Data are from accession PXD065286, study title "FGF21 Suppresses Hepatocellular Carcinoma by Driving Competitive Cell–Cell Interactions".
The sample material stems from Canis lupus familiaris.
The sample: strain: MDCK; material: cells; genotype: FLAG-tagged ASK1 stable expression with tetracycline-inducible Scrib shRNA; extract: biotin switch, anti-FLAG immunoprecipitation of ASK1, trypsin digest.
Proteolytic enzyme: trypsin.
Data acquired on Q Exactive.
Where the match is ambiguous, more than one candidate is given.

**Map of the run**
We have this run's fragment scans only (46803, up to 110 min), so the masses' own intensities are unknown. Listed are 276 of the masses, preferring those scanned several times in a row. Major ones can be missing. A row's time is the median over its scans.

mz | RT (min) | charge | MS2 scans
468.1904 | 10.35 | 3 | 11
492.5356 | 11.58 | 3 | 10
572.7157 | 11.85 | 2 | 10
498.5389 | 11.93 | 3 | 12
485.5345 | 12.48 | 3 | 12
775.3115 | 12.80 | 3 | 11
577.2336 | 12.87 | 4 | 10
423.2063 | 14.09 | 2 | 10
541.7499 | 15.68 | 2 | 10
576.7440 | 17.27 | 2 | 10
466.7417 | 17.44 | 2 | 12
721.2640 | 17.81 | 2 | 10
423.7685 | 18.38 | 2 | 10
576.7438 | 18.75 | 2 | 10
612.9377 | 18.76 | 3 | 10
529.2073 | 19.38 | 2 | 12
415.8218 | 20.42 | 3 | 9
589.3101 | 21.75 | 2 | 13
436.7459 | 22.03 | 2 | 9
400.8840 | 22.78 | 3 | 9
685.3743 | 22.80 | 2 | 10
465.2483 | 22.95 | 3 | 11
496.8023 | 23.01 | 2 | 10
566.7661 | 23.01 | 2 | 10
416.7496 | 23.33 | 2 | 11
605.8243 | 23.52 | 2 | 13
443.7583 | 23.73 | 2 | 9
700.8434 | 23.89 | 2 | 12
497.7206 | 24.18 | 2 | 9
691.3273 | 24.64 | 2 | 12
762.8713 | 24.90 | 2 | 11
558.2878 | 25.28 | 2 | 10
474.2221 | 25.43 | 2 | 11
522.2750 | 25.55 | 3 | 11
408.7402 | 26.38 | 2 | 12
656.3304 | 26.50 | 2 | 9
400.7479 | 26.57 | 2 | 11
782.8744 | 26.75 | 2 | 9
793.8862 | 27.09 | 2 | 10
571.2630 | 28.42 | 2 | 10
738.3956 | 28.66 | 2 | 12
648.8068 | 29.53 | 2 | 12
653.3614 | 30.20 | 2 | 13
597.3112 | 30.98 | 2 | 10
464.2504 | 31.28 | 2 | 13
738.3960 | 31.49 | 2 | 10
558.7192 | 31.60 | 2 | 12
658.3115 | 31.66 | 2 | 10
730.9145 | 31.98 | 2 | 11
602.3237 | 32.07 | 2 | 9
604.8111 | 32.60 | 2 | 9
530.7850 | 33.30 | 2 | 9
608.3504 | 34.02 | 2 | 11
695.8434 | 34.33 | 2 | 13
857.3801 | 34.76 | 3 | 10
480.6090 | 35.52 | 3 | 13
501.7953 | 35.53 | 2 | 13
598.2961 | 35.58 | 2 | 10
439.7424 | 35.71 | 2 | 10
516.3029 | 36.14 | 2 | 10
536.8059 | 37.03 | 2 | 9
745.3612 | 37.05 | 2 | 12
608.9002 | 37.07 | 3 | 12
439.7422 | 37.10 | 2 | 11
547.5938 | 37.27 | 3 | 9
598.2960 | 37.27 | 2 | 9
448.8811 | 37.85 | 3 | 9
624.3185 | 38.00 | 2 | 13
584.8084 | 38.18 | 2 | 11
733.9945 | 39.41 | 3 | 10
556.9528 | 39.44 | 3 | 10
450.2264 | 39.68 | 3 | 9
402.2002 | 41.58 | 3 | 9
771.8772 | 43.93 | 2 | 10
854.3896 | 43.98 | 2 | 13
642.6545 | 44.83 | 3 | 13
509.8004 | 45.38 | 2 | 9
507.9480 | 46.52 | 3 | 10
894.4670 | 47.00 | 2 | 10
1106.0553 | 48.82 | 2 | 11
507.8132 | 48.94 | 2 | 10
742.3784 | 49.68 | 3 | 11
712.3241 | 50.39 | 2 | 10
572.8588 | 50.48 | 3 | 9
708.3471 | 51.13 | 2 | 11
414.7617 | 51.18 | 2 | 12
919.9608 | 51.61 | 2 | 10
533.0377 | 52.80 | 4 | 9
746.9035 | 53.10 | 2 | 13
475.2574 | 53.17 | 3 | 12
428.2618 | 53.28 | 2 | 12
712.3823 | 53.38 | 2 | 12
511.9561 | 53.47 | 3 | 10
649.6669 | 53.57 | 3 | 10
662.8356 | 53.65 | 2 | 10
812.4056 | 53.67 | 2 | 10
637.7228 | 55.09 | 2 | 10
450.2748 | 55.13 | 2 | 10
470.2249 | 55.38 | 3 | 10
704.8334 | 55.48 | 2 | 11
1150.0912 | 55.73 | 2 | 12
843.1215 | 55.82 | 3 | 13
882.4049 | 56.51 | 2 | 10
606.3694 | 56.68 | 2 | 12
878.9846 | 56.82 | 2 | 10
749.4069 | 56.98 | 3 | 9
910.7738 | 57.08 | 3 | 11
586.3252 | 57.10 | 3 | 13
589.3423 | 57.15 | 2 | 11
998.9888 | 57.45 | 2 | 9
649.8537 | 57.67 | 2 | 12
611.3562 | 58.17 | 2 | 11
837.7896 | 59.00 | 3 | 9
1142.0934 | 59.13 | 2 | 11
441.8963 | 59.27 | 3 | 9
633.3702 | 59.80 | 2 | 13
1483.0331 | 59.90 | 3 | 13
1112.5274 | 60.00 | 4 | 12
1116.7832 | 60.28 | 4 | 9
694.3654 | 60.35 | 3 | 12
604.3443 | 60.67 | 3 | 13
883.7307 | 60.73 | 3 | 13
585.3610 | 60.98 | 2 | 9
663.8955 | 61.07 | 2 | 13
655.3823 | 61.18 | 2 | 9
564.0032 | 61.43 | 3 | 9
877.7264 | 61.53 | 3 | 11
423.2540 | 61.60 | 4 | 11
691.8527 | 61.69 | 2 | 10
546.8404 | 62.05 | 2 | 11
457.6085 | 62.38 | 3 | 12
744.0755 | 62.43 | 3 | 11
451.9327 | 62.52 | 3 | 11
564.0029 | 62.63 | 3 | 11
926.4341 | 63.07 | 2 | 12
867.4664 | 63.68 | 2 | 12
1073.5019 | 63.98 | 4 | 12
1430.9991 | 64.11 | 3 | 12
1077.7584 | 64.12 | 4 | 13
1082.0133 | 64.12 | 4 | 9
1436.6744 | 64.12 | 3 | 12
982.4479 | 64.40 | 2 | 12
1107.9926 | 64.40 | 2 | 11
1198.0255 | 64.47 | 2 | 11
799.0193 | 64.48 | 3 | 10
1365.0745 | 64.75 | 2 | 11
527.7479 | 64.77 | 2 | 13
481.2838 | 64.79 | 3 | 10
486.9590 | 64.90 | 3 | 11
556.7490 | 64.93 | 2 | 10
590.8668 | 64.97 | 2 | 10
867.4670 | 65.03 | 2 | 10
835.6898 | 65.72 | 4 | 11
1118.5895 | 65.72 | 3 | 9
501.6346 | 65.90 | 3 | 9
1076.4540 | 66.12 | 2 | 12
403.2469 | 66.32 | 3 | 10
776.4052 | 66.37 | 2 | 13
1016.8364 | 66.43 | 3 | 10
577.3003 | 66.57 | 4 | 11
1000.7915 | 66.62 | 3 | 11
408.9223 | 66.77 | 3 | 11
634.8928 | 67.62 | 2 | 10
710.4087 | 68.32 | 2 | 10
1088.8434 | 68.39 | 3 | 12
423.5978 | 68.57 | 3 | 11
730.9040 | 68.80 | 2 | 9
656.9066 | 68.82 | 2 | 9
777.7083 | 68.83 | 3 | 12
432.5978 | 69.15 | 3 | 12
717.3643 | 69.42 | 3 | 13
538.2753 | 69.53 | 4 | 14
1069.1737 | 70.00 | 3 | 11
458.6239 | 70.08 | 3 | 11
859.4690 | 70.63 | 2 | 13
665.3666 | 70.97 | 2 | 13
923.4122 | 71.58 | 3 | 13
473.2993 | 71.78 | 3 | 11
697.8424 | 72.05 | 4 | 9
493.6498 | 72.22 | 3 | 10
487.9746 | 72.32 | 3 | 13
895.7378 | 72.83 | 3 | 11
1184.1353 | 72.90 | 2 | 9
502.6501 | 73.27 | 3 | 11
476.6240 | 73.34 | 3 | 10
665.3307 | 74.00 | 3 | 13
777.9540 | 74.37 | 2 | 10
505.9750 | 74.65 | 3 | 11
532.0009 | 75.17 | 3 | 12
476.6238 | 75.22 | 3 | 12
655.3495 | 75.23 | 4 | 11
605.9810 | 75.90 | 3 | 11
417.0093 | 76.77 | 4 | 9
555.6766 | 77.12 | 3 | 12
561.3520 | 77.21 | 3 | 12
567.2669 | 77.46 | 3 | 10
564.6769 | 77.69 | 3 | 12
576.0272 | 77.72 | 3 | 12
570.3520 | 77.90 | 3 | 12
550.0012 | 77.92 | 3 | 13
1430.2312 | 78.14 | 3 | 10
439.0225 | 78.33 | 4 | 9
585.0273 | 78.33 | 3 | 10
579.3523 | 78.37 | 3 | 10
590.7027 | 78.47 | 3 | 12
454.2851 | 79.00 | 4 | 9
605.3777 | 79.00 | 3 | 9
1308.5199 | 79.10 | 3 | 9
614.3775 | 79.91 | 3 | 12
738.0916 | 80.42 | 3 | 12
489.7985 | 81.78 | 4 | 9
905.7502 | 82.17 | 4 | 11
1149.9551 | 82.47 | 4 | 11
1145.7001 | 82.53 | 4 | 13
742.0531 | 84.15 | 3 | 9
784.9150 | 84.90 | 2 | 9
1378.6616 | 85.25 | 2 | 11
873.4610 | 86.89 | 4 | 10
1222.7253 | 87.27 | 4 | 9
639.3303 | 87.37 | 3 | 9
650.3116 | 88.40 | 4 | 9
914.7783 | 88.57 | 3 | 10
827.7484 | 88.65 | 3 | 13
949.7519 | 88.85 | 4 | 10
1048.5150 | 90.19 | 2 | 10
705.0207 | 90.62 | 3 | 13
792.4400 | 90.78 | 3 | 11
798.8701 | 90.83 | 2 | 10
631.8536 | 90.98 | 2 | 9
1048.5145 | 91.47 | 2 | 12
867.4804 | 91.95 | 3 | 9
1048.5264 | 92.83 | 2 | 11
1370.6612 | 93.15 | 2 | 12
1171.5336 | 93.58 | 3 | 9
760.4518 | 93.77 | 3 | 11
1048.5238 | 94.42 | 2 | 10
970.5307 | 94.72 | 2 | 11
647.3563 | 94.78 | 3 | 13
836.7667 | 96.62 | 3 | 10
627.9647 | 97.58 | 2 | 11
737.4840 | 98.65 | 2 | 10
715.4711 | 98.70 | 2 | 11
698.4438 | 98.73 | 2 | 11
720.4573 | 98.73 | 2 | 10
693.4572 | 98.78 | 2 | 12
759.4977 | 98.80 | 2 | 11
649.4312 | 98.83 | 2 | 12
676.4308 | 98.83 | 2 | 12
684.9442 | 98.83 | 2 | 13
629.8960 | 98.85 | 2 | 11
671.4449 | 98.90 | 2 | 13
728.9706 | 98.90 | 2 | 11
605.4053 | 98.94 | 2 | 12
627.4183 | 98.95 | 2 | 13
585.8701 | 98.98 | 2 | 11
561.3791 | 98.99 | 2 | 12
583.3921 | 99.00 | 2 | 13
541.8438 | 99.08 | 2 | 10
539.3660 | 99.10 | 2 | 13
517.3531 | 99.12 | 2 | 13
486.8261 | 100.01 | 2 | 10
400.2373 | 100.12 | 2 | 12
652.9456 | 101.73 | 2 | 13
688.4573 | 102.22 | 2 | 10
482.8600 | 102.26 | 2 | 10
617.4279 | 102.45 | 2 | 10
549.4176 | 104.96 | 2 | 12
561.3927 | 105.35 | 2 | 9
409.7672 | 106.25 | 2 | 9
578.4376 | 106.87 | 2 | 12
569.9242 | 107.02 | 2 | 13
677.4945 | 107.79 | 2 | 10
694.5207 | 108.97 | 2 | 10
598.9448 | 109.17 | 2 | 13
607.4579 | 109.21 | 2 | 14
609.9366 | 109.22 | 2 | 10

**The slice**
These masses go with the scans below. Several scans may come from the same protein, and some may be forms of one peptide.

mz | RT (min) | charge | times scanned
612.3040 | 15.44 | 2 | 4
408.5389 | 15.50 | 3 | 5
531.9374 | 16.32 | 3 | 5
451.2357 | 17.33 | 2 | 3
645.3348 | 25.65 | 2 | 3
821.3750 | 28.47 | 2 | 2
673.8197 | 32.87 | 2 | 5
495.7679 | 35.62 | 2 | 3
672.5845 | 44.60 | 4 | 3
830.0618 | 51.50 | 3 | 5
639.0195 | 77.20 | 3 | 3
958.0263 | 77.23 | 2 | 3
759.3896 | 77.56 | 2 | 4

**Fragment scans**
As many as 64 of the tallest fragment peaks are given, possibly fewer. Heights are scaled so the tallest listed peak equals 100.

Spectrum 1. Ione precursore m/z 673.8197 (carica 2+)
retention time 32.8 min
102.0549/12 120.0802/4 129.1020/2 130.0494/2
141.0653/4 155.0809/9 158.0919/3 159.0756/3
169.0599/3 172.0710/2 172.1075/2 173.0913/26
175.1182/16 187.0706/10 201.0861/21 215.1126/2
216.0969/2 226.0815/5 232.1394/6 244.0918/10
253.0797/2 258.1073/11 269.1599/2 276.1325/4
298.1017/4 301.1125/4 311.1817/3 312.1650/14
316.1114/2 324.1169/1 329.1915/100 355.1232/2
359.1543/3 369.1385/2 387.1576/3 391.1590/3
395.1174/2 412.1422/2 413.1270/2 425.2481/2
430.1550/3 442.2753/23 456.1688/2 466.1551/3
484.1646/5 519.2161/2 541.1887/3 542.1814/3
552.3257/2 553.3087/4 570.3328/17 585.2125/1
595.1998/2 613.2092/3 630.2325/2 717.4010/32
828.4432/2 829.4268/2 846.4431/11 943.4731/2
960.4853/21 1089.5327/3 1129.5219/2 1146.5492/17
Assignment: AEGENEFQIPGR (99%)
Protein: Spartin (SPART, A0A8C0S5V0)
Ion assignments: imm. E 102.0549 | imm. F 120.0802 | internal PG 155.0809 | y_1-NH3 158.0919 | internal EG-CO 159.0756 | internal EG-H2O 169.0599 | a_2 173.0913 | y_1 175.1182 | internal EG 187.0706 | b_2 201.0861 | y_2-NH3 215.1126 | internal EN-CO 216.0969 | internal EN-H2O 226.0815 | y_2 232.1394 | internal EN 244.0918 | b_3 258.1073 | internal FQ 276.1325 | internal EGE-H2O 298.1017 | internal GEN 301.1125 | y_3-H2O 311.1817 | y_3-NH3 312.1650 | internal EGE 316.1114 | y_3 329.1915 | b_4-H2O 369.1385 | internal NEF 391.1590 | y_4-NH3 425.2481 | internal EGEN 430.1550 | y_4 442.2753 | b_5-NH3 484.1646 | internal NEFQ 519.2161 | y_5-NH3 553.3087 | y_5 570.3328 | b_6-NH3 613.2092 | b_6 630.2325 | y_6 717.4010 | y_7 846.4431 | y_8 960.4853 | y_9 1089.5327 | y_10-NH3 1129.5219 | y_10 1146.5492

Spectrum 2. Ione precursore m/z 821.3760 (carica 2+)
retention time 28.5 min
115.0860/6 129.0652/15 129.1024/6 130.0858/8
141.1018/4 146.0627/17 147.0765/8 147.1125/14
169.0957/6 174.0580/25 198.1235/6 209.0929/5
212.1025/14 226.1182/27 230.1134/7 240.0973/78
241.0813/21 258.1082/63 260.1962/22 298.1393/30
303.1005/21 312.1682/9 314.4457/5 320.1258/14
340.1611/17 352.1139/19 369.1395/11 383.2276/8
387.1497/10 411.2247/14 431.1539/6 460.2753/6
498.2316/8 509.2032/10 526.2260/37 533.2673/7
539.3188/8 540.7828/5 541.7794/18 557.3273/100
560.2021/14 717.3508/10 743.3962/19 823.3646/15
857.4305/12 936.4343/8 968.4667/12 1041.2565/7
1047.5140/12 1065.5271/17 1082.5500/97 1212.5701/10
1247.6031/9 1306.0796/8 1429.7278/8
Assignment: [Acetyl]-MEQEPQNGEPAEIK (99%)
Protein: Spartin (SPART, A0A8C0S5V0)
Ion assignments: y_1-H2O 129.1024 | y_1-NH3 130.0858 | internal PA-CO 141.1018 | a_1 146.0627 | y_1 147.1125 | internal PA 169.0957 | b_1 174.0580 | internal PQ-CO 198.1235 | internal PQ 226.1182 | internal EQ-CO 230.1134 | internal EQ-H2O 240.0973 | internal EQ 258.1082 | y_2 260.1962 | internal EPA 298.1393 | b_2 303.1005 | internal PQN 340.1611 | internal EQE-H2O 369.1395 | internal EQE 387.1497 | internal PAEI 411.2247 | b_3 431.1539 | y_4 460.2753 | internal PQNGE 526.2260 | y_10-NH3²⁺ 533.2673 | y_5-H2O 539.3188 | y_10²⁺ 541.7794 | y_5 557.3273 | b_4 560.2021 | y_7 743.3962 | y_8 857.4305 | y_9-NH3 968.4667 | y_10-NH3 1065.5271 | y_10 1082.5500

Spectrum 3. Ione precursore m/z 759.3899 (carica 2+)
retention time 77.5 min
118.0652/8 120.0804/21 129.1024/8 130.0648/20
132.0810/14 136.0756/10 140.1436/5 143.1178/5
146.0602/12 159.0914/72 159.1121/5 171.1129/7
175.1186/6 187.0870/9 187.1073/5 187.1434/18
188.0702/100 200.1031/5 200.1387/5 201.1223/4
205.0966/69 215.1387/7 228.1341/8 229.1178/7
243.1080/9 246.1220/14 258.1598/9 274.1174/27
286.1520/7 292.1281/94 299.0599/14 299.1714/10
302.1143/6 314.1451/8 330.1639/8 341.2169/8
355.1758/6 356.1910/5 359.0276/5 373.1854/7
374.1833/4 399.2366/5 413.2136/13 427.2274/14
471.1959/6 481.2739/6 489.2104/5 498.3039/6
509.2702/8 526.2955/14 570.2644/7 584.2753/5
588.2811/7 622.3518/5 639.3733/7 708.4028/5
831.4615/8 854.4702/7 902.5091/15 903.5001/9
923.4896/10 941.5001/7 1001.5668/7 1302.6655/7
Assignment: VAQNILSGASWVSW (99%)
Protein: Spartin (SPART, A0A8C0S5V0)
Ion assignments: a_2 143.1178 | imm. W 159.0914 | internal VS-CO 159.1121 | b_2 171.1129 | y_1-H2O 187.0870 | internal VS 187.1073 | internal AQ 200.1031 | internal NI-CO 200.1387 | internal LS 201.1223 | y_1 205.0966 | internal NI 228.1341 | internal QN 243.1080 | internal WV-CO 258.1598 | y_2-H2O 274.1174 | internal WV 286.1520 | y_2 292.1281 | b_3 299.1714 | internal AQN 314.1451 | internal NIL 341.2169 | internal QNI 356.1910 | y_3-H2O 373.1854 | b_4 413.2136 | internal AQNI 427.2274 | a_5 498.3039 | b_5-NH3 509.2702 | b_5 526.2955 | b_6-NH3 622.3518 | b_6 639.3733 | b_7-H2O 708.4028 | b_9 854.4702 | b_10-H2O 923.4896 | b_10 941.5001

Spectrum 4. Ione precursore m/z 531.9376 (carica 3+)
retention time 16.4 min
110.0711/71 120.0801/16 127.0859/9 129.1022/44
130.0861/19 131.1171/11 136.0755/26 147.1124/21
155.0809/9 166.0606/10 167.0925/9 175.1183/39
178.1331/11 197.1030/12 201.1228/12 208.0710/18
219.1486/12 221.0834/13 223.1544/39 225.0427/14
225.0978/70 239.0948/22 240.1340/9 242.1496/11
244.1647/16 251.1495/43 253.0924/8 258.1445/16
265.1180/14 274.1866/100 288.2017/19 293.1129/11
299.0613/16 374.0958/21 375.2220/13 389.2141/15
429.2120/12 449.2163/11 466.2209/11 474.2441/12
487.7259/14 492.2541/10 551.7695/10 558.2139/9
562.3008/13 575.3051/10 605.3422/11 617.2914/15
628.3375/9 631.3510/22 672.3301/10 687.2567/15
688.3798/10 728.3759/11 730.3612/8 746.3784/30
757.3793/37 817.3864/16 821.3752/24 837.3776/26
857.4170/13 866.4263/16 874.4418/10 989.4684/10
Assignment: HLGPSLDQDNKDVR (99%)
Protein: Spartin (SPART, A0A8C0S5V0)
Ion assignments: imm. H 110.0711 | y_1 175.1183 | a_2 223.1544 | b_2 251.1495 | y_2 274.1866 | y_3 389.2141 | y_7-NH3²⁺ 429.2120 | b_5-H2O 474.2441 | b_5 492.2541 | b_6 605.3422 | y_5 631.3510 | y_12²⁺ 672.3301 | y_6 746.3784 | y_7-NH3 857.4170 | y_7 874.4418 | y_8 989.4684

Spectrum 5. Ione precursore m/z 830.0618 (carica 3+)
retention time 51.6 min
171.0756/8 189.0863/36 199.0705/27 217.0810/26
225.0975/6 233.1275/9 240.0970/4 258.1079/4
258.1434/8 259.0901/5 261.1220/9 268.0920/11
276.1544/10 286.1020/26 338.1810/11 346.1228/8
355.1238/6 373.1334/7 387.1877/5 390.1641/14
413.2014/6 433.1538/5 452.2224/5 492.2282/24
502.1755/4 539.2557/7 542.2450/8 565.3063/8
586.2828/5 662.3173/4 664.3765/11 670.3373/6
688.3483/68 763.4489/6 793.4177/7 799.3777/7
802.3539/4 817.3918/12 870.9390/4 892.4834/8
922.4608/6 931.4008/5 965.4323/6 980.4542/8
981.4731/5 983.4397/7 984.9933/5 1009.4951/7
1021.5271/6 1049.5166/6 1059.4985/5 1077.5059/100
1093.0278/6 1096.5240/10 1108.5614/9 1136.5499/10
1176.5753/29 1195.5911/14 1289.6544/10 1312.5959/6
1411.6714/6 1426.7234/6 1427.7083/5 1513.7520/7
Assignment: DTSSEEVNLSHIVPYEPVSEEK (99%)
Protein: Spartin (SPART, A0A8C0S5V0)
Ion assignments: a_2 189.0863 | b_2-H2O 199.0705 | b_2 217.0810 | internal SH 225.0975 | internal PY-CO 233.1275 | y_2-H2O 258.1434 | internal EE 259.0901 | internal PY 261.1220 | y_2 276.1544 | b_3-H2O 286.1020 | internal LSH 338.1810 | internal SEE 346.1228 | b_4-H2O 373.1334 | y_3-H2O 387.1877 | internal PYE 390.1641 | internal EPVS 413.2014 | internal SSEE 433.1538 | internal NLSH 452.2224 | y_4 492.2282 | b_5-H2O 502.1755 | y_9²⁺ 539.2557 | internal PVSEE 542.2450 | internal PYEPV 586.2828 | y_6-H2O 670.3373 | y_6 688.3483 | y_7-H2O 799.3777 | y_7 817.3918 | y_15²⁺ 870.9390 | y_8 980.4542 | y_17²⁺ 984.9933 | y_18²⁺ 1049.5166 | y_9-H2O 1059.4985 | y_9 1077.5059 | y_19²⁺ 1093.0278 | y_20²⁺ 1136.5499 | y_10 1176.5753 | y_11 1289.6544 | b_12 1312.5959 | b_13 1411.6714 | y_12 1426.7234 | y_13 1513.7520

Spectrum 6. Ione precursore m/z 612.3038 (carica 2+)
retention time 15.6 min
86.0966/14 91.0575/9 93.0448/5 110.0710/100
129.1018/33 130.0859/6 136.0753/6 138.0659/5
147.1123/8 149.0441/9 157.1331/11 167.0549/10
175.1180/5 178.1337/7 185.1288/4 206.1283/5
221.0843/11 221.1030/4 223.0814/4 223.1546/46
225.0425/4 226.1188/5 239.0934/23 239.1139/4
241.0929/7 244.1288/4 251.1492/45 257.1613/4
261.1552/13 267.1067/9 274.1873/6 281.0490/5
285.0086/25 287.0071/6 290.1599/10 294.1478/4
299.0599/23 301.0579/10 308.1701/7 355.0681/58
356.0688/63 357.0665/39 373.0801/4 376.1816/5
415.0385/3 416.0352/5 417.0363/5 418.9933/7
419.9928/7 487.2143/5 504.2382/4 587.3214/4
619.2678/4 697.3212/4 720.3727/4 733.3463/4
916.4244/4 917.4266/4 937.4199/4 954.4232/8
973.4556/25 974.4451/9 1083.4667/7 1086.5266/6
Relative to scan 4, this peptide measures about 370.20 Da lighter. Shared peaks include scan 4's b_2. Shifted by that mass: that scan's y_5 to 261.1552 (y_2 here), y_6 to 376.1816 (y_3 here), y_7 to 504.2382 (y_4 here), y_8 to 619.2678 (y_5 here).
Assignment: HLGPSLDQDNK (99%)
Protein: Spartin (SPART, A0A8C0S5V0)
Ion assignments: imm. L/I 86.0966 | imm. H 110.0710 | y_1-H2O 129.1018 | y_1-NH3 130.0859 | y_1 147.1123 | a_2 223.1546 | y_2-NH3 244.1288 | b_2 251.1492 | y_2 261.1552 | b_3-H2O 290.1599 | b_3 308.1701 | y_3 376.1816 | y_4-NH3 487.2143 | y_4 504.2382 | b_6-H2O 587.3214 | y_5 619.2678 | b_7 720.3727 | y_8 916.4244 | y_8 iso1 917.4266 | y_9 973.4556 | y_10 1086.5266

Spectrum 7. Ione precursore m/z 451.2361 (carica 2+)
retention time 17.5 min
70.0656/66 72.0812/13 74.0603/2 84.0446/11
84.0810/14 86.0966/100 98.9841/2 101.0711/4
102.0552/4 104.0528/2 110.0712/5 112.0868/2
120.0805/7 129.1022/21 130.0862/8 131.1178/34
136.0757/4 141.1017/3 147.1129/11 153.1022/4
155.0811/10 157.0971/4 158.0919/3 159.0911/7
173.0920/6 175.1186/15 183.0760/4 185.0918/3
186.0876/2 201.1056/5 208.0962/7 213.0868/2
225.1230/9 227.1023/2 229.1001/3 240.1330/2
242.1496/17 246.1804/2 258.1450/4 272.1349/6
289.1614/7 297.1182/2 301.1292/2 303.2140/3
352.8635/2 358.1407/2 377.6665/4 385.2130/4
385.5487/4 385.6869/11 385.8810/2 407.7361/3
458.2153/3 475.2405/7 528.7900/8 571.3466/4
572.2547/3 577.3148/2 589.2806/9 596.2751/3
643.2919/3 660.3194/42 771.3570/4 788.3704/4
Assignment: LQANWNR (99%)
Protein: Spartin (SPART, A0A8C0S5V0)
Ion assignments: imm. Q-NH3 84.0446 | imm. L/I 86.0966 | imm. Q 101.0711 | imm. R-NH3 112.0868 | y_1-NH3 158.0919 | imm. W 159.0911 | y_1 175.1186 | internal AN 186.0876 | b_2-NH3 225.1230 | b_2 242.1496 | y_2-NH3 272.1349 | y_2 289.1614 | internal NW 301.1292 | y_3-NH3 458.2153 | y_3 475.2405 | y_4-NH3 572.2547 | y_4 589.2806 | y_5-NH3 643.2919 | y_5 660.3194 | y_6-NH3 771.3570

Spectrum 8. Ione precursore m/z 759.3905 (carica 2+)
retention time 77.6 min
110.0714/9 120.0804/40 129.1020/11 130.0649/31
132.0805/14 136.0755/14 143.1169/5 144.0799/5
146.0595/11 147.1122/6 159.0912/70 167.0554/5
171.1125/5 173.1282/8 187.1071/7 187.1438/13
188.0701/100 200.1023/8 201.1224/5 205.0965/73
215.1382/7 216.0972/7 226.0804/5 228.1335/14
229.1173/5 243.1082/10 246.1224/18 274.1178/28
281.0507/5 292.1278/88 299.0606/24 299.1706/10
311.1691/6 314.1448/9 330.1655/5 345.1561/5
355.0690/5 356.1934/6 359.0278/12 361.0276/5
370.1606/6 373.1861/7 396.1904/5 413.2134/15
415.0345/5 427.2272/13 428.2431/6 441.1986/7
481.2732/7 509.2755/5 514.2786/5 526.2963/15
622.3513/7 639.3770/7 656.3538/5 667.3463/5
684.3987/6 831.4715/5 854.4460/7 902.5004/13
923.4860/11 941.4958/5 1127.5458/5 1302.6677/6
Same precursor as scan 3 and at about the same time. The peaks in common include that scan's b_2, b_3, b_4, b_5, b_6, b_10, y_1 and y_2.
Assignment: VAQNILSGASWVSW (99%)
Protein: Spartin (SPART, A0A8C0S5V0)
Ion assignments: a_2 143.1169 | imm. W 159.0912 | b_2 171.1125 | y_1 205.0965 | internal SGA 216.0972 | y_2-H2O 274.1178 | y_2 292.1278 | b_3 299.1706 | internal AQN 314.1448 | internal ASW 345.1561 | internal QNI 356.1934 | y_3-H2O 373.1861 | b_4-NH3 396.1904 | b_4 413.2134 | internal AQNI 427.2272 | b_5-NH3 509.2755 | b_5 526.2963 | b_6-NH3 622.3513 | b_6 639.3770 | b_10-H2O 923.4860 | b_10 941.4958

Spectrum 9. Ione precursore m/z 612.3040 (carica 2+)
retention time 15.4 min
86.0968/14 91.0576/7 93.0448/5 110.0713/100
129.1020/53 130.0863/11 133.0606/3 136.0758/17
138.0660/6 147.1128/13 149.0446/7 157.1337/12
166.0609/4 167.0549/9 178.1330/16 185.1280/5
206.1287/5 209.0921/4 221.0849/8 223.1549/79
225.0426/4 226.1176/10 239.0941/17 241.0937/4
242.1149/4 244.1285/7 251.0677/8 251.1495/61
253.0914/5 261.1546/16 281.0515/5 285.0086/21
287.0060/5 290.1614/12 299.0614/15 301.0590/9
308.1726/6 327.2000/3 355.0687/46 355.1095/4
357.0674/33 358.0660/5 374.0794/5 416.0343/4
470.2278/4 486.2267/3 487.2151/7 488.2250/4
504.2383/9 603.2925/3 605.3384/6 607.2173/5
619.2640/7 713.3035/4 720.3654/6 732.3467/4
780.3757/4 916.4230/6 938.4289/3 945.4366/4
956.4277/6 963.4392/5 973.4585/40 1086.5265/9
The same precursor as scan 6 and at about the same time. Shared peaks include that scan's b_7, y_1, y_2, y_4, y_5, y_8, y_9 and y_10.
Assignment: HLGPSLDQDNK (99%)
Protein: Spartin (SPART, A0A8C0S5V0)
Ion assignments: imm. L/I 86.0968 | imm. H 110.0713 | y_1-H2O 129.1020 | y_1-NH3 130.0863 | y_1 147.1128 | a_2 223.1549 | internal GPS 242.1149 | y_2-NH3 244.1285 | b_2 251.1495 | y_2 261.1546 | b_3-H2O 290.1614 | b_3 308.1726 | y_4-H2O 486.2267 | y_4-NH3 487.2151 | y_4 504.2383 | p-H2O²⁺ 603.2925 | b_6 605.3384 | y_5 619.2640 | b_7 720.3654 | y_6 732.3467 | y_8 916.4230 | b_9-H2O 945.4366 | y_9-NH3 956.4277 | b_9 963.4392 | y_9 973.4585 | y_10 1086.5265

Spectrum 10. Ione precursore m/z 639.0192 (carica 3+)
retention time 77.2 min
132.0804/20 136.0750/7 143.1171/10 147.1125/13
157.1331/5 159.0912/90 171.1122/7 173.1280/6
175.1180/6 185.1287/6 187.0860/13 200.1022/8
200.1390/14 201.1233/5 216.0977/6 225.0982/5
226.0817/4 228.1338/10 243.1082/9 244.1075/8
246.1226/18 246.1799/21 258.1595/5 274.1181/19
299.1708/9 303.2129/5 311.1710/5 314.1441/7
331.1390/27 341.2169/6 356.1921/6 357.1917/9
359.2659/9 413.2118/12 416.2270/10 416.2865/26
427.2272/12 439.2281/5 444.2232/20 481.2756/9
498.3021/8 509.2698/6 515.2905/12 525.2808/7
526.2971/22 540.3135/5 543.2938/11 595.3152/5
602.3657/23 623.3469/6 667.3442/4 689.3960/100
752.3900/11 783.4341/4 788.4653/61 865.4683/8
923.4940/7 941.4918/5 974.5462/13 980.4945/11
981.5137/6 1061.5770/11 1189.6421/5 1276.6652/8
Relative to scan 8, this peptide measures about 397.27 Da heavier. Recurring here: scan 8's b_2, b_3, b_4 and b_5. Moved by the same mass: that scan's y_1 to 602.3657 (y_5 here), y_2 to 689.3960 (y_6 here).
Assignment: VAQNILSGASWVSWGLVK (99%)
Protein: Spartin (SPART, A0A8C0S5V0)
Ion assignments: a_2 143.1171 | y_1 147.1125 | imm. W 159.0912 | b_2 171.1122 | internal LS-CO 173.1280 | internal AQ 200.1022 | internal NI-CO 200.1390 | internal LS 201.1233 | internal SGA 216.0977 | internal NI 228.1338 | internal QN 243.1082 | internal WG 244.1075 | internal SW-CO 246.1226 | y_2 246.1799 | internal SW 274.1181 | b_3 299.1708 | internal AQN 314.1441 | internal SWG 331.1390 | internal NIL 341.2169 | internal QNI 356.1921 | internal WGL 357.1917 | y_3 359.2659 | b_4 413.2118 | y_4 416.2865 | internal AQNI 427.2272 | internal ASWV 444.2232 | a_5 498.3021 | b_5-NH3 509.2698 | b_5 526.2971 | y_11²⁺ 595.3152 | y_5 602.3657 | y_6 689.3960 | b_8 783.4341 | y_7 788.4653 | b_10-H2O 923.4940 | y_8 974.5462 | y_9 1061.5770 | y_11 1189.6421 | y_12 1276.6652

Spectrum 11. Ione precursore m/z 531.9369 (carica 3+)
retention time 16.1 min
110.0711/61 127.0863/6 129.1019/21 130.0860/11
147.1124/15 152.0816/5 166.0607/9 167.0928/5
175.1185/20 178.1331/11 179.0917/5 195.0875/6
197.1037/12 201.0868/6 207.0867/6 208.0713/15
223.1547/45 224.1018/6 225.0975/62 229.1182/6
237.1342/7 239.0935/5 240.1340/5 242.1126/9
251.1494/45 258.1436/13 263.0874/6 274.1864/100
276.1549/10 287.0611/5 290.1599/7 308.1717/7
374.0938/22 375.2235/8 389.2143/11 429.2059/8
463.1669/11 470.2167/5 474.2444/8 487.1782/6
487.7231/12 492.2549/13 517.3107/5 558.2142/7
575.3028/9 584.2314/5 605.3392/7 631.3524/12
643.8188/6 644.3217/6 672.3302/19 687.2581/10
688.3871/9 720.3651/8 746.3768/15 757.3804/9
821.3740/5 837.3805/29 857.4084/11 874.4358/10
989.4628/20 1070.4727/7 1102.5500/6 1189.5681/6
Same precursor as scan 4 and at about the same time. Recurring here: that scan's y_1, y_2, y_3, y_5, y_6, y_7, y_8 and y_12²⁺.
Assignment: HLGPSLDQDNKDVR (99%)
Protein: Spartin (SPART, A0A8C0S5V0)
Ion assignments: imm. H 110.0711 | y_1 175.1185 | a_2 223.1547 | internal GPS-H2O 224.1018 | internal LD 229.1182 | internal GPS 242.1126 | b_2 251.1494 | y_2 274.1864 | b_3-H2O 290.1599 | b_3 308.1717 | y_3 389.2143 | y_7-NH3²⁺ 429.2059 | b_5-H2O 474.2444 | b_5 492.2549 | y_4 517.3107 | b_6 605.3392 | y_5 631.3524 | y_11²⁺ 643.8188 | y_11²⁺ iso1 644.3217 | y_12²⁺ 672.3302 | b_7 720.3651 | y_6 746.3768 | y_7-NH3 857.4084 | y_7 874.4358 | y_8 989.4628 | y_9 1102.5500 | y_10 1189.5681

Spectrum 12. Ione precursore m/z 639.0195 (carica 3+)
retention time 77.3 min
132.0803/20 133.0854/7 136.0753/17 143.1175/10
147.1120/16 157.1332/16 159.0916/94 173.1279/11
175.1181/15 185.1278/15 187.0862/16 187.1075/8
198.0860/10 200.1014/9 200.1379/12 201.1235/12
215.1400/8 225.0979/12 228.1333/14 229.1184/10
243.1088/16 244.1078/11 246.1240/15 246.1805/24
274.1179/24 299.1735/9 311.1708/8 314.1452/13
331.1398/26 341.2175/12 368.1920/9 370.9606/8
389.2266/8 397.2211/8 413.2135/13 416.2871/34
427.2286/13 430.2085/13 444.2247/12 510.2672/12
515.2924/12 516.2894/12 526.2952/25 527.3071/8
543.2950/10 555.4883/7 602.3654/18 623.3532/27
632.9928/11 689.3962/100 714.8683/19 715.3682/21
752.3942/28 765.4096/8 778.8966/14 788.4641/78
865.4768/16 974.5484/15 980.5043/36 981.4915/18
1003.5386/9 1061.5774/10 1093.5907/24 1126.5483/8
The same precursor as scan 10 and at about the same time. The peaks in common include that scan's y_1, y_2, y_4, y_5, y_6, y_7, y_8 and y_9.
Assignment: VAQNILSGASWVSWGLVK (99%)
Protein: Spartin (SPART, A0A8C0S5V0)
Ion assignments: a_2 143.1175 | y_1 147.1120 | imm. W 159.0916 | y_2 246.1805 | b_3 299.1735 | internal AQN 314.1452 | internal SWG 331.1398 | internal NIL 341.2175 | b_4 413.2135 | y_4 416.2871 | internal AQNI 427.2286 | internal VSWG 430.2085 | internal ASWV 444.2247 | b_5 526.2952 | y_5 602.3654 | y_6 689.3962 | y_7 788.4641 | y_8 974.5484 | y_9 1061.5774
Probably co-isolated: LALDLEIATYR, 2+, precursor 639.36. Ions: y_1 175.1181 | b_2 185.1278 | y_4 510.2672 | y_5 623.3532 | y_6 752.3942 | y_7 865.4768 | y_8 980.5043 | y_9 1093.5907

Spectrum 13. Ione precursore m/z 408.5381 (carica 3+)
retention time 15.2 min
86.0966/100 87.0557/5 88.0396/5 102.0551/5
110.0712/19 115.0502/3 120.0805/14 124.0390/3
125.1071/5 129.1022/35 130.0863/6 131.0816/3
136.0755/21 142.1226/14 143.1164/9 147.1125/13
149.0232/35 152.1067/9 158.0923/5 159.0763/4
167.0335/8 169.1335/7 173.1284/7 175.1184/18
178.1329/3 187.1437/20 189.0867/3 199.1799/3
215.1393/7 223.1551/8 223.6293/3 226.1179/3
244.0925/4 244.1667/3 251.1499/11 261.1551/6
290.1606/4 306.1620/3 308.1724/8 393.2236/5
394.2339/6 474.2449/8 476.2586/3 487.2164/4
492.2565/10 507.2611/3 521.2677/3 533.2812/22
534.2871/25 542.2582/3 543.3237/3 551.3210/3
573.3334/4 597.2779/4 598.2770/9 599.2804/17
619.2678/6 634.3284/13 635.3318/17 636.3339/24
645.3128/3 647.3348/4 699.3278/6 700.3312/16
The same neutral mass as scan 6, at another charge and at about the same time. Shared peaks include scan 6's b_2, b_3, y_1, y_2 and y_5.
Assignment: HLGPSLDQDNK (99%)
Protein: Spartin (SPART, A0A8C0S5V0)
Ion assignments: imm. L/I 86.0966 | imm. N 87.0557 | imm. D 88.0396 | imm. H 110.0712 | y_1-H2O 129.1022 | y_1-NH3 130.0863 | y_2²⁺ 131.0816 | y_1 147.1125 | a_2 223.1551 | b_2 251.1499 | y_2 261.1551 | b_3-H2O 290.1606 | b_3 308.1724 | b_5-H2O 474.2449 | y_4-NH3 487.2164 | b_5 492.2565 | y_5 619.2678

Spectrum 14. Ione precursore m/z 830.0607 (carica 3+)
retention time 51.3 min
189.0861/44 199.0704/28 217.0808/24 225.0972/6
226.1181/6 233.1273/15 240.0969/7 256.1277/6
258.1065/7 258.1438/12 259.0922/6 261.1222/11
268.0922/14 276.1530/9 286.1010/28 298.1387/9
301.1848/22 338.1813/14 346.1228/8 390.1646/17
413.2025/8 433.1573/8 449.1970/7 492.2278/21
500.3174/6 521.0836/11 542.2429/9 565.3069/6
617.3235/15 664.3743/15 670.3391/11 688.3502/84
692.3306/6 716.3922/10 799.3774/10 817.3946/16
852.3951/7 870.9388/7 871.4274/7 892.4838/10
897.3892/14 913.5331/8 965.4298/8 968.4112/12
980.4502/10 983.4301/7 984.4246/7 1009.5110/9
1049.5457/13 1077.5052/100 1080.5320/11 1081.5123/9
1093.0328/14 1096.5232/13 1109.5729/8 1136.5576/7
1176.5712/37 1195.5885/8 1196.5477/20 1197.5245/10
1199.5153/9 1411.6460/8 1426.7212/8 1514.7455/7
The same precursor as scan 5 and at about the same time. Recurring here: that scan's y_7, y_8, y_9, y_10, y_12, y_15²⁺, y_19²⁺ and y_20²⁺.
Assignment: DTSSEEVNLSHIVPYEPVSEEK (99%)
Protein: Spartin (SPART, A0A8C0S5V0)
Ion assignments: a_2 189.0861 | b_2-H2O 199.0704 | b_2 217.0808 | internal SH 225.0972 | internal PY-CO 233.1273 | y_2-H2O 258.1438 | internal EE 259.0922 | internal PY 261.1222 | y_2 276.1530 | b_3-H2O 286.1010 | internal LSH 338.1813 | internal SEE 346.1228 | internal PYE 390.1646 | internal EPVS 413.2025 | internal SSEE 433.1573 | y_4 492.2278 | internal PVSEE 542.2429 | y_6-H2O 670.3391 | y_6 688.3502 | y_7-H2O 799.3774 | y_7 817.3946 | y_15²⁺ 870.9388 | y_8 980.4502 | y_9 1077.5052 | y_19²⁺ 1093.0328 | y_20²⁺ 1136.5576 | y_10 1176.5712 | b_11 1199.5153 | b_13 1411.6460 | y_12 1426.7212

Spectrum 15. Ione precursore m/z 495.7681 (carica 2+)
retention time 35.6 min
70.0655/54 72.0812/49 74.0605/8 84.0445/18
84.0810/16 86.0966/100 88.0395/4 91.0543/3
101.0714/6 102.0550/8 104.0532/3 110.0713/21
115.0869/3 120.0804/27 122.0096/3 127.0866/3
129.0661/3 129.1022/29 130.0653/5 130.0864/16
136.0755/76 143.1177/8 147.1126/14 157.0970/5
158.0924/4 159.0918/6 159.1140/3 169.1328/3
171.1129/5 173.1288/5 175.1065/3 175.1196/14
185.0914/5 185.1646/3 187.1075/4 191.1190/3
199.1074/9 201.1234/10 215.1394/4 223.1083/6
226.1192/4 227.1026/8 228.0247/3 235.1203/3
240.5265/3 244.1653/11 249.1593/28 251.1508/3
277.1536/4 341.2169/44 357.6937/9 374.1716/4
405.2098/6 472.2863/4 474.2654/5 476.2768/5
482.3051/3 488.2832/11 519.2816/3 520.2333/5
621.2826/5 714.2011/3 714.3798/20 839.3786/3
Assignment: LYPEFPPK (98%)
Protein: Spartin (SPART, A0A8C0S5V0)
Ion assignments: imm. P 70.0655 | imm. E-H2O 84.0445 | imm. K-NH3 84.0810 | imm. L/I 86.0966 | imm. E 102.0550 | imm. F 120.0804 | y_1-H2O 129.1022 | y_1-NH3 130.0864 | imm. Y 136.0755 | y_1 147.1126 | internal PE-CO 199.1074 | internal PE 227.1026 | y_2 244.1653 | a_2 249.1593 | b_2 277.1536 | y_3 341.2169 | y_6²⁺ 357.6937 | internal PEF 374.1716 | y_4 488.2832 | y_6 714.3798

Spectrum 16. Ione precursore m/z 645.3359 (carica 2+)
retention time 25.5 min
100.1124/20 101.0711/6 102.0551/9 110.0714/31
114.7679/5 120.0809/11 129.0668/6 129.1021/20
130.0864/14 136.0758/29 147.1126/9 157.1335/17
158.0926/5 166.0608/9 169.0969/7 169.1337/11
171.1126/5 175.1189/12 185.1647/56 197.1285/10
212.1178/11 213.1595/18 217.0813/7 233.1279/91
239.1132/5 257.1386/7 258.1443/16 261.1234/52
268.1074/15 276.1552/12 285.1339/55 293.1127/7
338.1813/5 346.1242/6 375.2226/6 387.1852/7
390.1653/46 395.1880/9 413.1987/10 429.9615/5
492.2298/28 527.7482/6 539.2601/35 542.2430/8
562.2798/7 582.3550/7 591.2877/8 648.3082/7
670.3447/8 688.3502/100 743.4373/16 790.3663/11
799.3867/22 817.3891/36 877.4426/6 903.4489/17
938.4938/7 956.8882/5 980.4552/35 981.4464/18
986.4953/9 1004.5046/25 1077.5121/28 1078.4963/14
Compared with scan 14, this peptide measures about 1198.50 Da lighter. The peaks in common include that scan's y_2, y_4, y_6, y_7, y_8 and y_9.
Assignment: IVPYEPVSEEK (99%)
Protein: Spartin (SPART, A0A8C0S5V0)
Ion assignments: imm. E 102.0551 | y_1-H2O 129.1021 | y_1-NH3 130.0864 | imm. Y 136.0758 | y_1 147.1126 | internal VP-CO 169.1337 | a_2 185.1647 | internal VP 197.1285 | b_2 213.1595 | internal SE 217.0813 | internal PY-CO 233.1279 | y_2-H2O 258.1443 | internal PY 261.1234 | y_2 276.1552 | internal YE 293.1127 | internal SEE 346.1242 | y_3-H2O 387.1852 | internal PYE 390.1653 | y_4 492.2298 | y_9²⁺ 539.2601 | internal PVSEE 542.2430 | y_6-H2O 670.3447 | y_6 688.3502 | y_7-H2O 799.3867 | y_7 817.3891 | y_8 980.4552 | y_9 1077.5121

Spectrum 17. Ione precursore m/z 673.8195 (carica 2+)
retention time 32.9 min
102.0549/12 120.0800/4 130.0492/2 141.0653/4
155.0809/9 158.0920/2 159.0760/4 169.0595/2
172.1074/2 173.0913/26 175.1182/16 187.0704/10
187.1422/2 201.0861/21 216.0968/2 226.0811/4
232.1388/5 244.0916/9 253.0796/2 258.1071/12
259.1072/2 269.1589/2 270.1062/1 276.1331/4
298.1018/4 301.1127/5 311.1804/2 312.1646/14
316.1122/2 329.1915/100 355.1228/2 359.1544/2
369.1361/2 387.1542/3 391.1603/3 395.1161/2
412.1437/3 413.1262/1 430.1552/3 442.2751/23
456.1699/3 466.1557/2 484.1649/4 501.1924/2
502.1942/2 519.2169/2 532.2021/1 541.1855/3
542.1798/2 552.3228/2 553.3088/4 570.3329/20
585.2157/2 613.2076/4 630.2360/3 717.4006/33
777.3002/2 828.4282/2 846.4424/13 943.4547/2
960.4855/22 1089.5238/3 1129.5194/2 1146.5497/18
The same precursor as scan 1 and at about the same time. The peaks in common include that scan's y_3, y_4, y_5, y_6, y_7, y_8, y_9 and y_10.
Assignment: AEGENEFQIPGR (99%)
Protein: Spartin (SPART, A0A8C0S5V0)
Ion assignments: imm. E 102.0549 | imm. F 120.0800 | internal PG 155.0809 | y_1-NH3 158.0920 | internal EG-CO 159.0760 | internal EG-H2O 169.0595 | a_2 173.0913 | y_1 175.1182 | internal EG 187.0704 | b_2 201.0861 | internal EN-CO 216.0968 | internal EN-H2O 226.0811 | y_2 232.1388 | internal EN 244.0916 | b_3 258.1071 | internal FQ 276.1331 | internal EGE-H2O 298.1018 | internal GEN 301.1127 | y_3-H2O 311.1804 | y_3-NH3 312.1646 | internal EGE 316.1122 | y_3 329.1915 | b_4-H2O 369.1361 | internal NEF 391.1603 | internal EGEN 430.1552 | y_4 442.2751 | b_5-NH3 484.1649 | b_5 501.1924 | internal NEFQ 519.2169 | y_5-NH3 553.3088 | y_5 570.3329 | b_6-NH3 613.2076 | b_6 630.2360 | y_6 717.4006 | b_7 777.3002 | y_7-H2O 828.4282 | y_7 846.4424 | y_8-NH3 943.4547 | y_8 960.4855 | y_9 1089.5238 | y_10-NH3 1129.5194 | y_10 1146.5497

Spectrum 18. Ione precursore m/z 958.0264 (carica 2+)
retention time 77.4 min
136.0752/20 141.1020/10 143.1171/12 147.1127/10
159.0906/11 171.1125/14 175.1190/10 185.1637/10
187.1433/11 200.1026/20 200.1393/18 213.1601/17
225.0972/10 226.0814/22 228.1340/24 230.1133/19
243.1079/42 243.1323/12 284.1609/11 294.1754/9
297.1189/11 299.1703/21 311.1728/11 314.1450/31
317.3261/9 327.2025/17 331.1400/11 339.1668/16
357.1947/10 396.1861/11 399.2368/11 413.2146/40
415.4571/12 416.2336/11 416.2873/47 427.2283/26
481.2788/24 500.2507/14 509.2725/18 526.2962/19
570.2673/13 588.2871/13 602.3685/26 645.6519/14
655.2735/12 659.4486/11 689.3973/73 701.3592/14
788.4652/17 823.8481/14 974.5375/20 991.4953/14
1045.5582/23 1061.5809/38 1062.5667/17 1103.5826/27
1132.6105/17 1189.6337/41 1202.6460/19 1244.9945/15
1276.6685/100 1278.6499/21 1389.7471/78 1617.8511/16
The same neutral mass as scan 12, at another charge and at about the same time. Recurring here: scan 12's b_5, y_1, y_4, y_5, y_6, y_7, y_8 and y_9.
Assignment: VAQNILSGASWVSWGLVK (99%)
Protein: Spartin (SPART, A0A8C0S5V0)
Ion assignments: a_2 143.1171 | y_1 147.1127 | imm. W 159.0906 | b_2 171.1125 | internal LV-CO 185.1637 | internal AQ 200.1026 | internal NI-CO 200.1393 | internal LV 213.1601 | internal NI 228.1340 | internal QN 243.1079 | b_3 299.1703 | internal AQN 314.1450 | internal SWG 331.1400 | internal WGL 357.1947 | b_4-NH3 396.1861 | b_4 413.2146 | y_4 416.2873 | internal AQNI 427.2283 | b_5-NH3 509.2725 | b_5 526.2962 | y_5 602.3685 | y_6 689.3973 | y_7 788.4652 | y_8 974.5375 | y_9 1061.5809 | y_10 1132.6105 | y_11 1189.6337 | y_12 1276.6685 | y_13 1389.7471

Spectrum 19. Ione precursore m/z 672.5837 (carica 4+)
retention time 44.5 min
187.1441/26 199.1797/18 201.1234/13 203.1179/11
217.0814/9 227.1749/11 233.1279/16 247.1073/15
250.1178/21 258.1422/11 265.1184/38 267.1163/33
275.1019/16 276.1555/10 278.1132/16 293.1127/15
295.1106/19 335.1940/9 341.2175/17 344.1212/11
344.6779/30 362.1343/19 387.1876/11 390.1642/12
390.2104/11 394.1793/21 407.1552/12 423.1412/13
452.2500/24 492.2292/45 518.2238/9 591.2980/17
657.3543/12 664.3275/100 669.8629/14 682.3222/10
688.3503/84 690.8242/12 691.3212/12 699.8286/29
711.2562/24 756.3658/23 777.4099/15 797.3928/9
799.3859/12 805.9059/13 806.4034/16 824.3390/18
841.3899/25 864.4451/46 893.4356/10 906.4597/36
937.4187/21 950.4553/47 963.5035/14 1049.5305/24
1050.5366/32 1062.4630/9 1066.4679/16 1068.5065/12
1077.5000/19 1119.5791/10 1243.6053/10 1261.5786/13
Compared with scan 5, this peptide measures about 199.14 Da heavier. The peaks in common include that scan's y_2, y_4, y_6, y_9 and y_18²⁺.
Assignment: AKDTSSEEVNLSHIVPYEPVSEEK (90%)
Protein: Spartin (SPART, A0A8C0S5V0)
Ion assignments: y_2-H2O 258.1422 | y_2 276.1555 | y_6²⁺ 344.6779 | y_3-H2O 387.1876 | internal PYE 390.1642 | y_4 492.2292 | y_5 591.2980 | y_6 688.3503 | b_13-H2O²⁺ 690.8242 | b_13-NH3²⁺ 691.3212 | b_13²⁺ 699.8286 | b_14²⁺ 756.3658 | b_15-NH3²⁺ 797.3928 | y_7-H2O 799.3859 | b_15²⁺ 805.9059 | b_15²⁺ iso1 806.4034 | y_18²⁺ 1049.5305 | y_9 1077.5000 | b_12 1261.5786

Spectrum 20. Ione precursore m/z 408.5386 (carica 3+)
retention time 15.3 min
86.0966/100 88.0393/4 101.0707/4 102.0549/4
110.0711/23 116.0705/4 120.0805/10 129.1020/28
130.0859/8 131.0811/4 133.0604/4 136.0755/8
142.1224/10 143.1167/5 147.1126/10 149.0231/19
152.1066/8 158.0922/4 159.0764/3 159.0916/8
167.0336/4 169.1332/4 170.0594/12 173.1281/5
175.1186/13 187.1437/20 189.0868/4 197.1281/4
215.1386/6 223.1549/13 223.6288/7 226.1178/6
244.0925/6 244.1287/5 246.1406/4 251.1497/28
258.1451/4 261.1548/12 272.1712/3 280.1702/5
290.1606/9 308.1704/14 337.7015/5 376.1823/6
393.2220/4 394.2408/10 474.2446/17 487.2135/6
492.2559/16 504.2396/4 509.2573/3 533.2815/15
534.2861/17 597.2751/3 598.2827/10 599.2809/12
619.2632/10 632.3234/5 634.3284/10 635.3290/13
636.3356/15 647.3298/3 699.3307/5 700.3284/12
The same neutral mass as scan 9, at another charge and at about the same time. Recurring here: scan 9's b_2, b_3, y_1, y_2, y_4 and y_5.
Assignment: HLGPSLDQDNK (99%)
Protein: Spartin (SPART, A0A8C0S5V0)
Ion assignments: imm. L/I 86.0966 | imm. D 88.0393 | imm. Q 101.0707 | imm. H 110.0711 | y_1-H2O 129.1020 | y_1-NH3 130.0859 | y_2²⁺ 131.0811 | y_1 147.1126 | a_2 223.1549 | internal DQ 244.0925 | y_2-NH3 244.1287 | b_2 251.1497 | y_2 261.1548 | b_3-H2O 290.1606 | b_3 308.1704 | y_3 376.1823 | b_5-H2O 474.2446 | y_4-NH3 487.2135 | b_5 492.2559 | y_4 504.2396 | y_5 619.2632

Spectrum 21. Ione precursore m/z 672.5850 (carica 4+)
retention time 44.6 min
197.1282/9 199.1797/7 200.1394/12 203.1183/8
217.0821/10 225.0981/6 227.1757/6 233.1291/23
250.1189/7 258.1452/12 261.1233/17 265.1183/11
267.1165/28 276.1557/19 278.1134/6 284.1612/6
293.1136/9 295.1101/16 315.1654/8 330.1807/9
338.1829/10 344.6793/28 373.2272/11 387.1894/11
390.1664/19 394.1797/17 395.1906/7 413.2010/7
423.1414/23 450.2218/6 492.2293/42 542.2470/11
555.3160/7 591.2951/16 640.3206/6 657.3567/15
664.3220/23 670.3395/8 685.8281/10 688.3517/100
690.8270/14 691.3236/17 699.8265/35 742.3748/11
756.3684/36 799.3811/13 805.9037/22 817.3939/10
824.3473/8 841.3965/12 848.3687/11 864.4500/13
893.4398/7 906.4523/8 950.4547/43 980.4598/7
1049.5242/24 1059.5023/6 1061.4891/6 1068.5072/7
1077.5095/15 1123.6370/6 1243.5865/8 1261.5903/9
Same precursor as scan 19 and at about the same time. The peaks in common include scan 19's b_15²⁺, y_2, y_4, y_5, y_6, y_6²⁺, y_9 and y_18²⁺.
Assignment: AKDTSSEEVNLSHIVPYEPVSEEK (90%)
Protein: Spartin (SPART, A0A8C0S5V0)
Ion assignments: internal VP 197.1282 | b_2 200.1394 | internal DT 217.0821 | internal SH 225.0981 | internal PY-CO 233.1291 | y_2-H2O 258.1452 | internal PY 261.1233 | internal YE-CO 265.1183 | y_2 276.1557 | internal PVS 284.1612 | internal YE 293.1136 | b_3 315.1654 | internal LSH 338.1829 | y_6²⁺ 344.6793 | y_3-H2O 387.1894 | internal PYE 390.1664 | internal EPVS 413.2010 | y_4 492.2293 | internal PVSEE 542.2470 | y_5 591.2951 | y_6-H2O 670.3395 | y_6 688.3517 | b_13-H2O²⁺ 690.8270 | b_13-H2O²⁺ iso1 691.3236 | b_13²⁺ 699.8265 | b_14²⁺ 756.3684 | y_7-H2O 799.3811 | b_15²⁺ 805.9037 | y_7 817.3939 | b_8 848.3687 | y_8 980.4598 | y_18²⁺ 1049.5242 | y_9-H2O 1059.5023 | y_9 1077.5095 | b_12-H2O 1243.5865 | b_12 1261.5903

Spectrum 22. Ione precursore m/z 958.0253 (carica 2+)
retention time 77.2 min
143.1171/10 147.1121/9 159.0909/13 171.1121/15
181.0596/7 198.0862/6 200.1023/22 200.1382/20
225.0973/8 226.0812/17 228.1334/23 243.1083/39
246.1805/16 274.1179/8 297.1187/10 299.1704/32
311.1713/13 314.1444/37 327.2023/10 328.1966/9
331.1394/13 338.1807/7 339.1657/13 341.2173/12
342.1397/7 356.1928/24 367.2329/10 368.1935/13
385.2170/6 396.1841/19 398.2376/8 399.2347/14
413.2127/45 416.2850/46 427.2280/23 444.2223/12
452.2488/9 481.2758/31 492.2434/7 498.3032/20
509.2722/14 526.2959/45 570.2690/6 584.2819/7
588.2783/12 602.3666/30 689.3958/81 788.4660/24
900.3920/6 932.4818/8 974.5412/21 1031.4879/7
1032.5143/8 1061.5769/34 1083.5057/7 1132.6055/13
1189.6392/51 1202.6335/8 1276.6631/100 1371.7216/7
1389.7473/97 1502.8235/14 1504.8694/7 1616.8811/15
The same neutral mass as scan 10, at another charge and at about the same time. Recurring here: scan 10's y_4, y_5, y_6, y_7, y_8, y_9, y_11 and y_12.
Assignment: VAQNILSGASWVSWGLVK (99%)
Protein: Spartin (SPART, A0A8C0S5V0)
Ion assignments: a_2 143.1171 | y_1 147.1121 | imm. W 159.0909 | b_2 171.1121 | internal AQ 200.1023 | internal NI-CO 200.1382 | internal NI 228.1334 | internal QN 243.1083 | y_2 246.1805 | internal SW 274.1179 | b_3 299.1704 | internal AQN 314.1444 | internal SWG 331.1394 | internal NIL 341.2173 | internal QNI 356.1928 | a_4 385.2170 | b_4-NH3 396.1841 | b_4 413.2127 | y_4 416.2850 | internal AQNI 427.2280 | internal ASWV 444.2223 | a_5 498.3032 | b_5-NH3 509.2722 | b_5 526.2959 | y_5 602.3666 | y_6 689.3958 | y_7 788.4660 | y_8 974.5412 | y_9 1061.5769 | y_10 1132.6055 | y_11 1189.6392 | y_12 1276.6631 | y_13 1389.7473 | y_14 1502.8235 | y_15 1616.8811

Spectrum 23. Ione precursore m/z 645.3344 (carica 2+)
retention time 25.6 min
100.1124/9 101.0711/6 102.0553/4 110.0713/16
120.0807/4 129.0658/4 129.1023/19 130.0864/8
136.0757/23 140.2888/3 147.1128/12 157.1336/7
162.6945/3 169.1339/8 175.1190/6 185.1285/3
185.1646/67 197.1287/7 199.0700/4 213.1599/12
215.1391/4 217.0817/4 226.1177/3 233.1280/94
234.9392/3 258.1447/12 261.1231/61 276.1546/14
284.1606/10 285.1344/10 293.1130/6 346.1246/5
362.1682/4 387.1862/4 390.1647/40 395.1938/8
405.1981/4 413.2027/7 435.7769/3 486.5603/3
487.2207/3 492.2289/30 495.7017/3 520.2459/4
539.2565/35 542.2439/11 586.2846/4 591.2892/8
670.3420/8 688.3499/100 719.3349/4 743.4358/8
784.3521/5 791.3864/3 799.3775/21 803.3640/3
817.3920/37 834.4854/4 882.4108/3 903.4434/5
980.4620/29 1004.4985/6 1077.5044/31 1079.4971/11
The same precursor as scan 16 and at about the same time. The peaks in common include scan 16's y_1, y_2, y_4, y_6, y_7, y_8, y_9 and y_9²⁺.
Assignment: IVPYEPVSEEK (99%)
Protein: Spartin (SPART, A0A8C0S5V0)
Ion assignments: imm. E 102.0553 | y_1-H2O 129.1023 | y_1-NH3 130.0864 | imm. Y 136.0757 | y_1 147.1128 | internal VP-CO 169.1339 | a_2 185.1646 | internal VP 197.1287 | internal SE-H2O 199.0700 | b_2 213.1599 | internal SE 217.0817 | internal PY-CO 233.1280 | y_2-H2O 258.1447 | internal PY 261.1231 | y_2 276.1546 | internal PVS 284.1606 | internal YE 293.1130 | internal SEE 346.1246 | y_3-H2O 387.1862 | internal PYE 390.1647 | y_3 405.1981 | internal EPVS 413.2027 | internal PYEP 487.2207 | y_4 492.2289 | y_9²⁺ 539.2565 | internal PVSEE 542.2439 | internal PYEPV 586.2846 | y_5 591.2892 | y_6-H2O 670.3420 | y_6 688.3499 | y_7-H2O 799.3775 | y_7 817.3920 | y_8 980.4620 | y_9 1077.5044

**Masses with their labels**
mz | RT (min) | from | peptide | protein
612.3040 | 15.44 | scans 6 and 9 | HLGPSLDQDNK | SPART
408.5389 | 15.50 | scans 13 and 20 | HLGPSLDQDNK | SPART
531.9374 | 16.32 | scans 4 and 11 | HLGPSLDQDNKDVR | SPART
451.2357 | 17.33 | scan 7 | LQANWNR | SPART
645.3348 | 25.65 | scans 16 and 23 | IVPYEPVSEEK | SPART
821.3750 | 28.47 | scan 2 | [Acetyl]-MEQEPQNGEPAEIK | SPART
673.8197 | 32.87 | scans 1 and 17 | AEGENEFQIPGR | SPART
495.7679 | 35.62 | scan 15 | LYPEFPPK | SPART
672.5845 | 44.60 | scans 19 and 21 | AKDTSSEEVNLSHIVPYEPVSEEK | SPART
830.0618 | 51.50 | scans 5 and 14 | DTSSEEVNLSHIVPYEPVSEEK | SPART
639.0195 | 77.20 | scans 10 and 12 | VAQNILSGASWVSWGLVK | SPART
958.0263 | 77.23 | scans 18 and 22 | VAQNILSGASWVSWGLVK | SPART
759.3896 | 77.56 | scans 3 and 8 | VAQNILSGASWVSW | SPART

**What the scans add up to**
- Scans 1, 2, 3, 4, 5, 6, 7, 8, 9, 10, 11, 12, 13, 14, 15, 16, 17, 18, 19, 20, 21, 22 and 23: 11 peptides of Spartin (SPART, A0A8C0S5V0). These scans cover residues 79-92, 191-198, 413-431, 449-462, 471-494 and 505-522 of its 750 residues.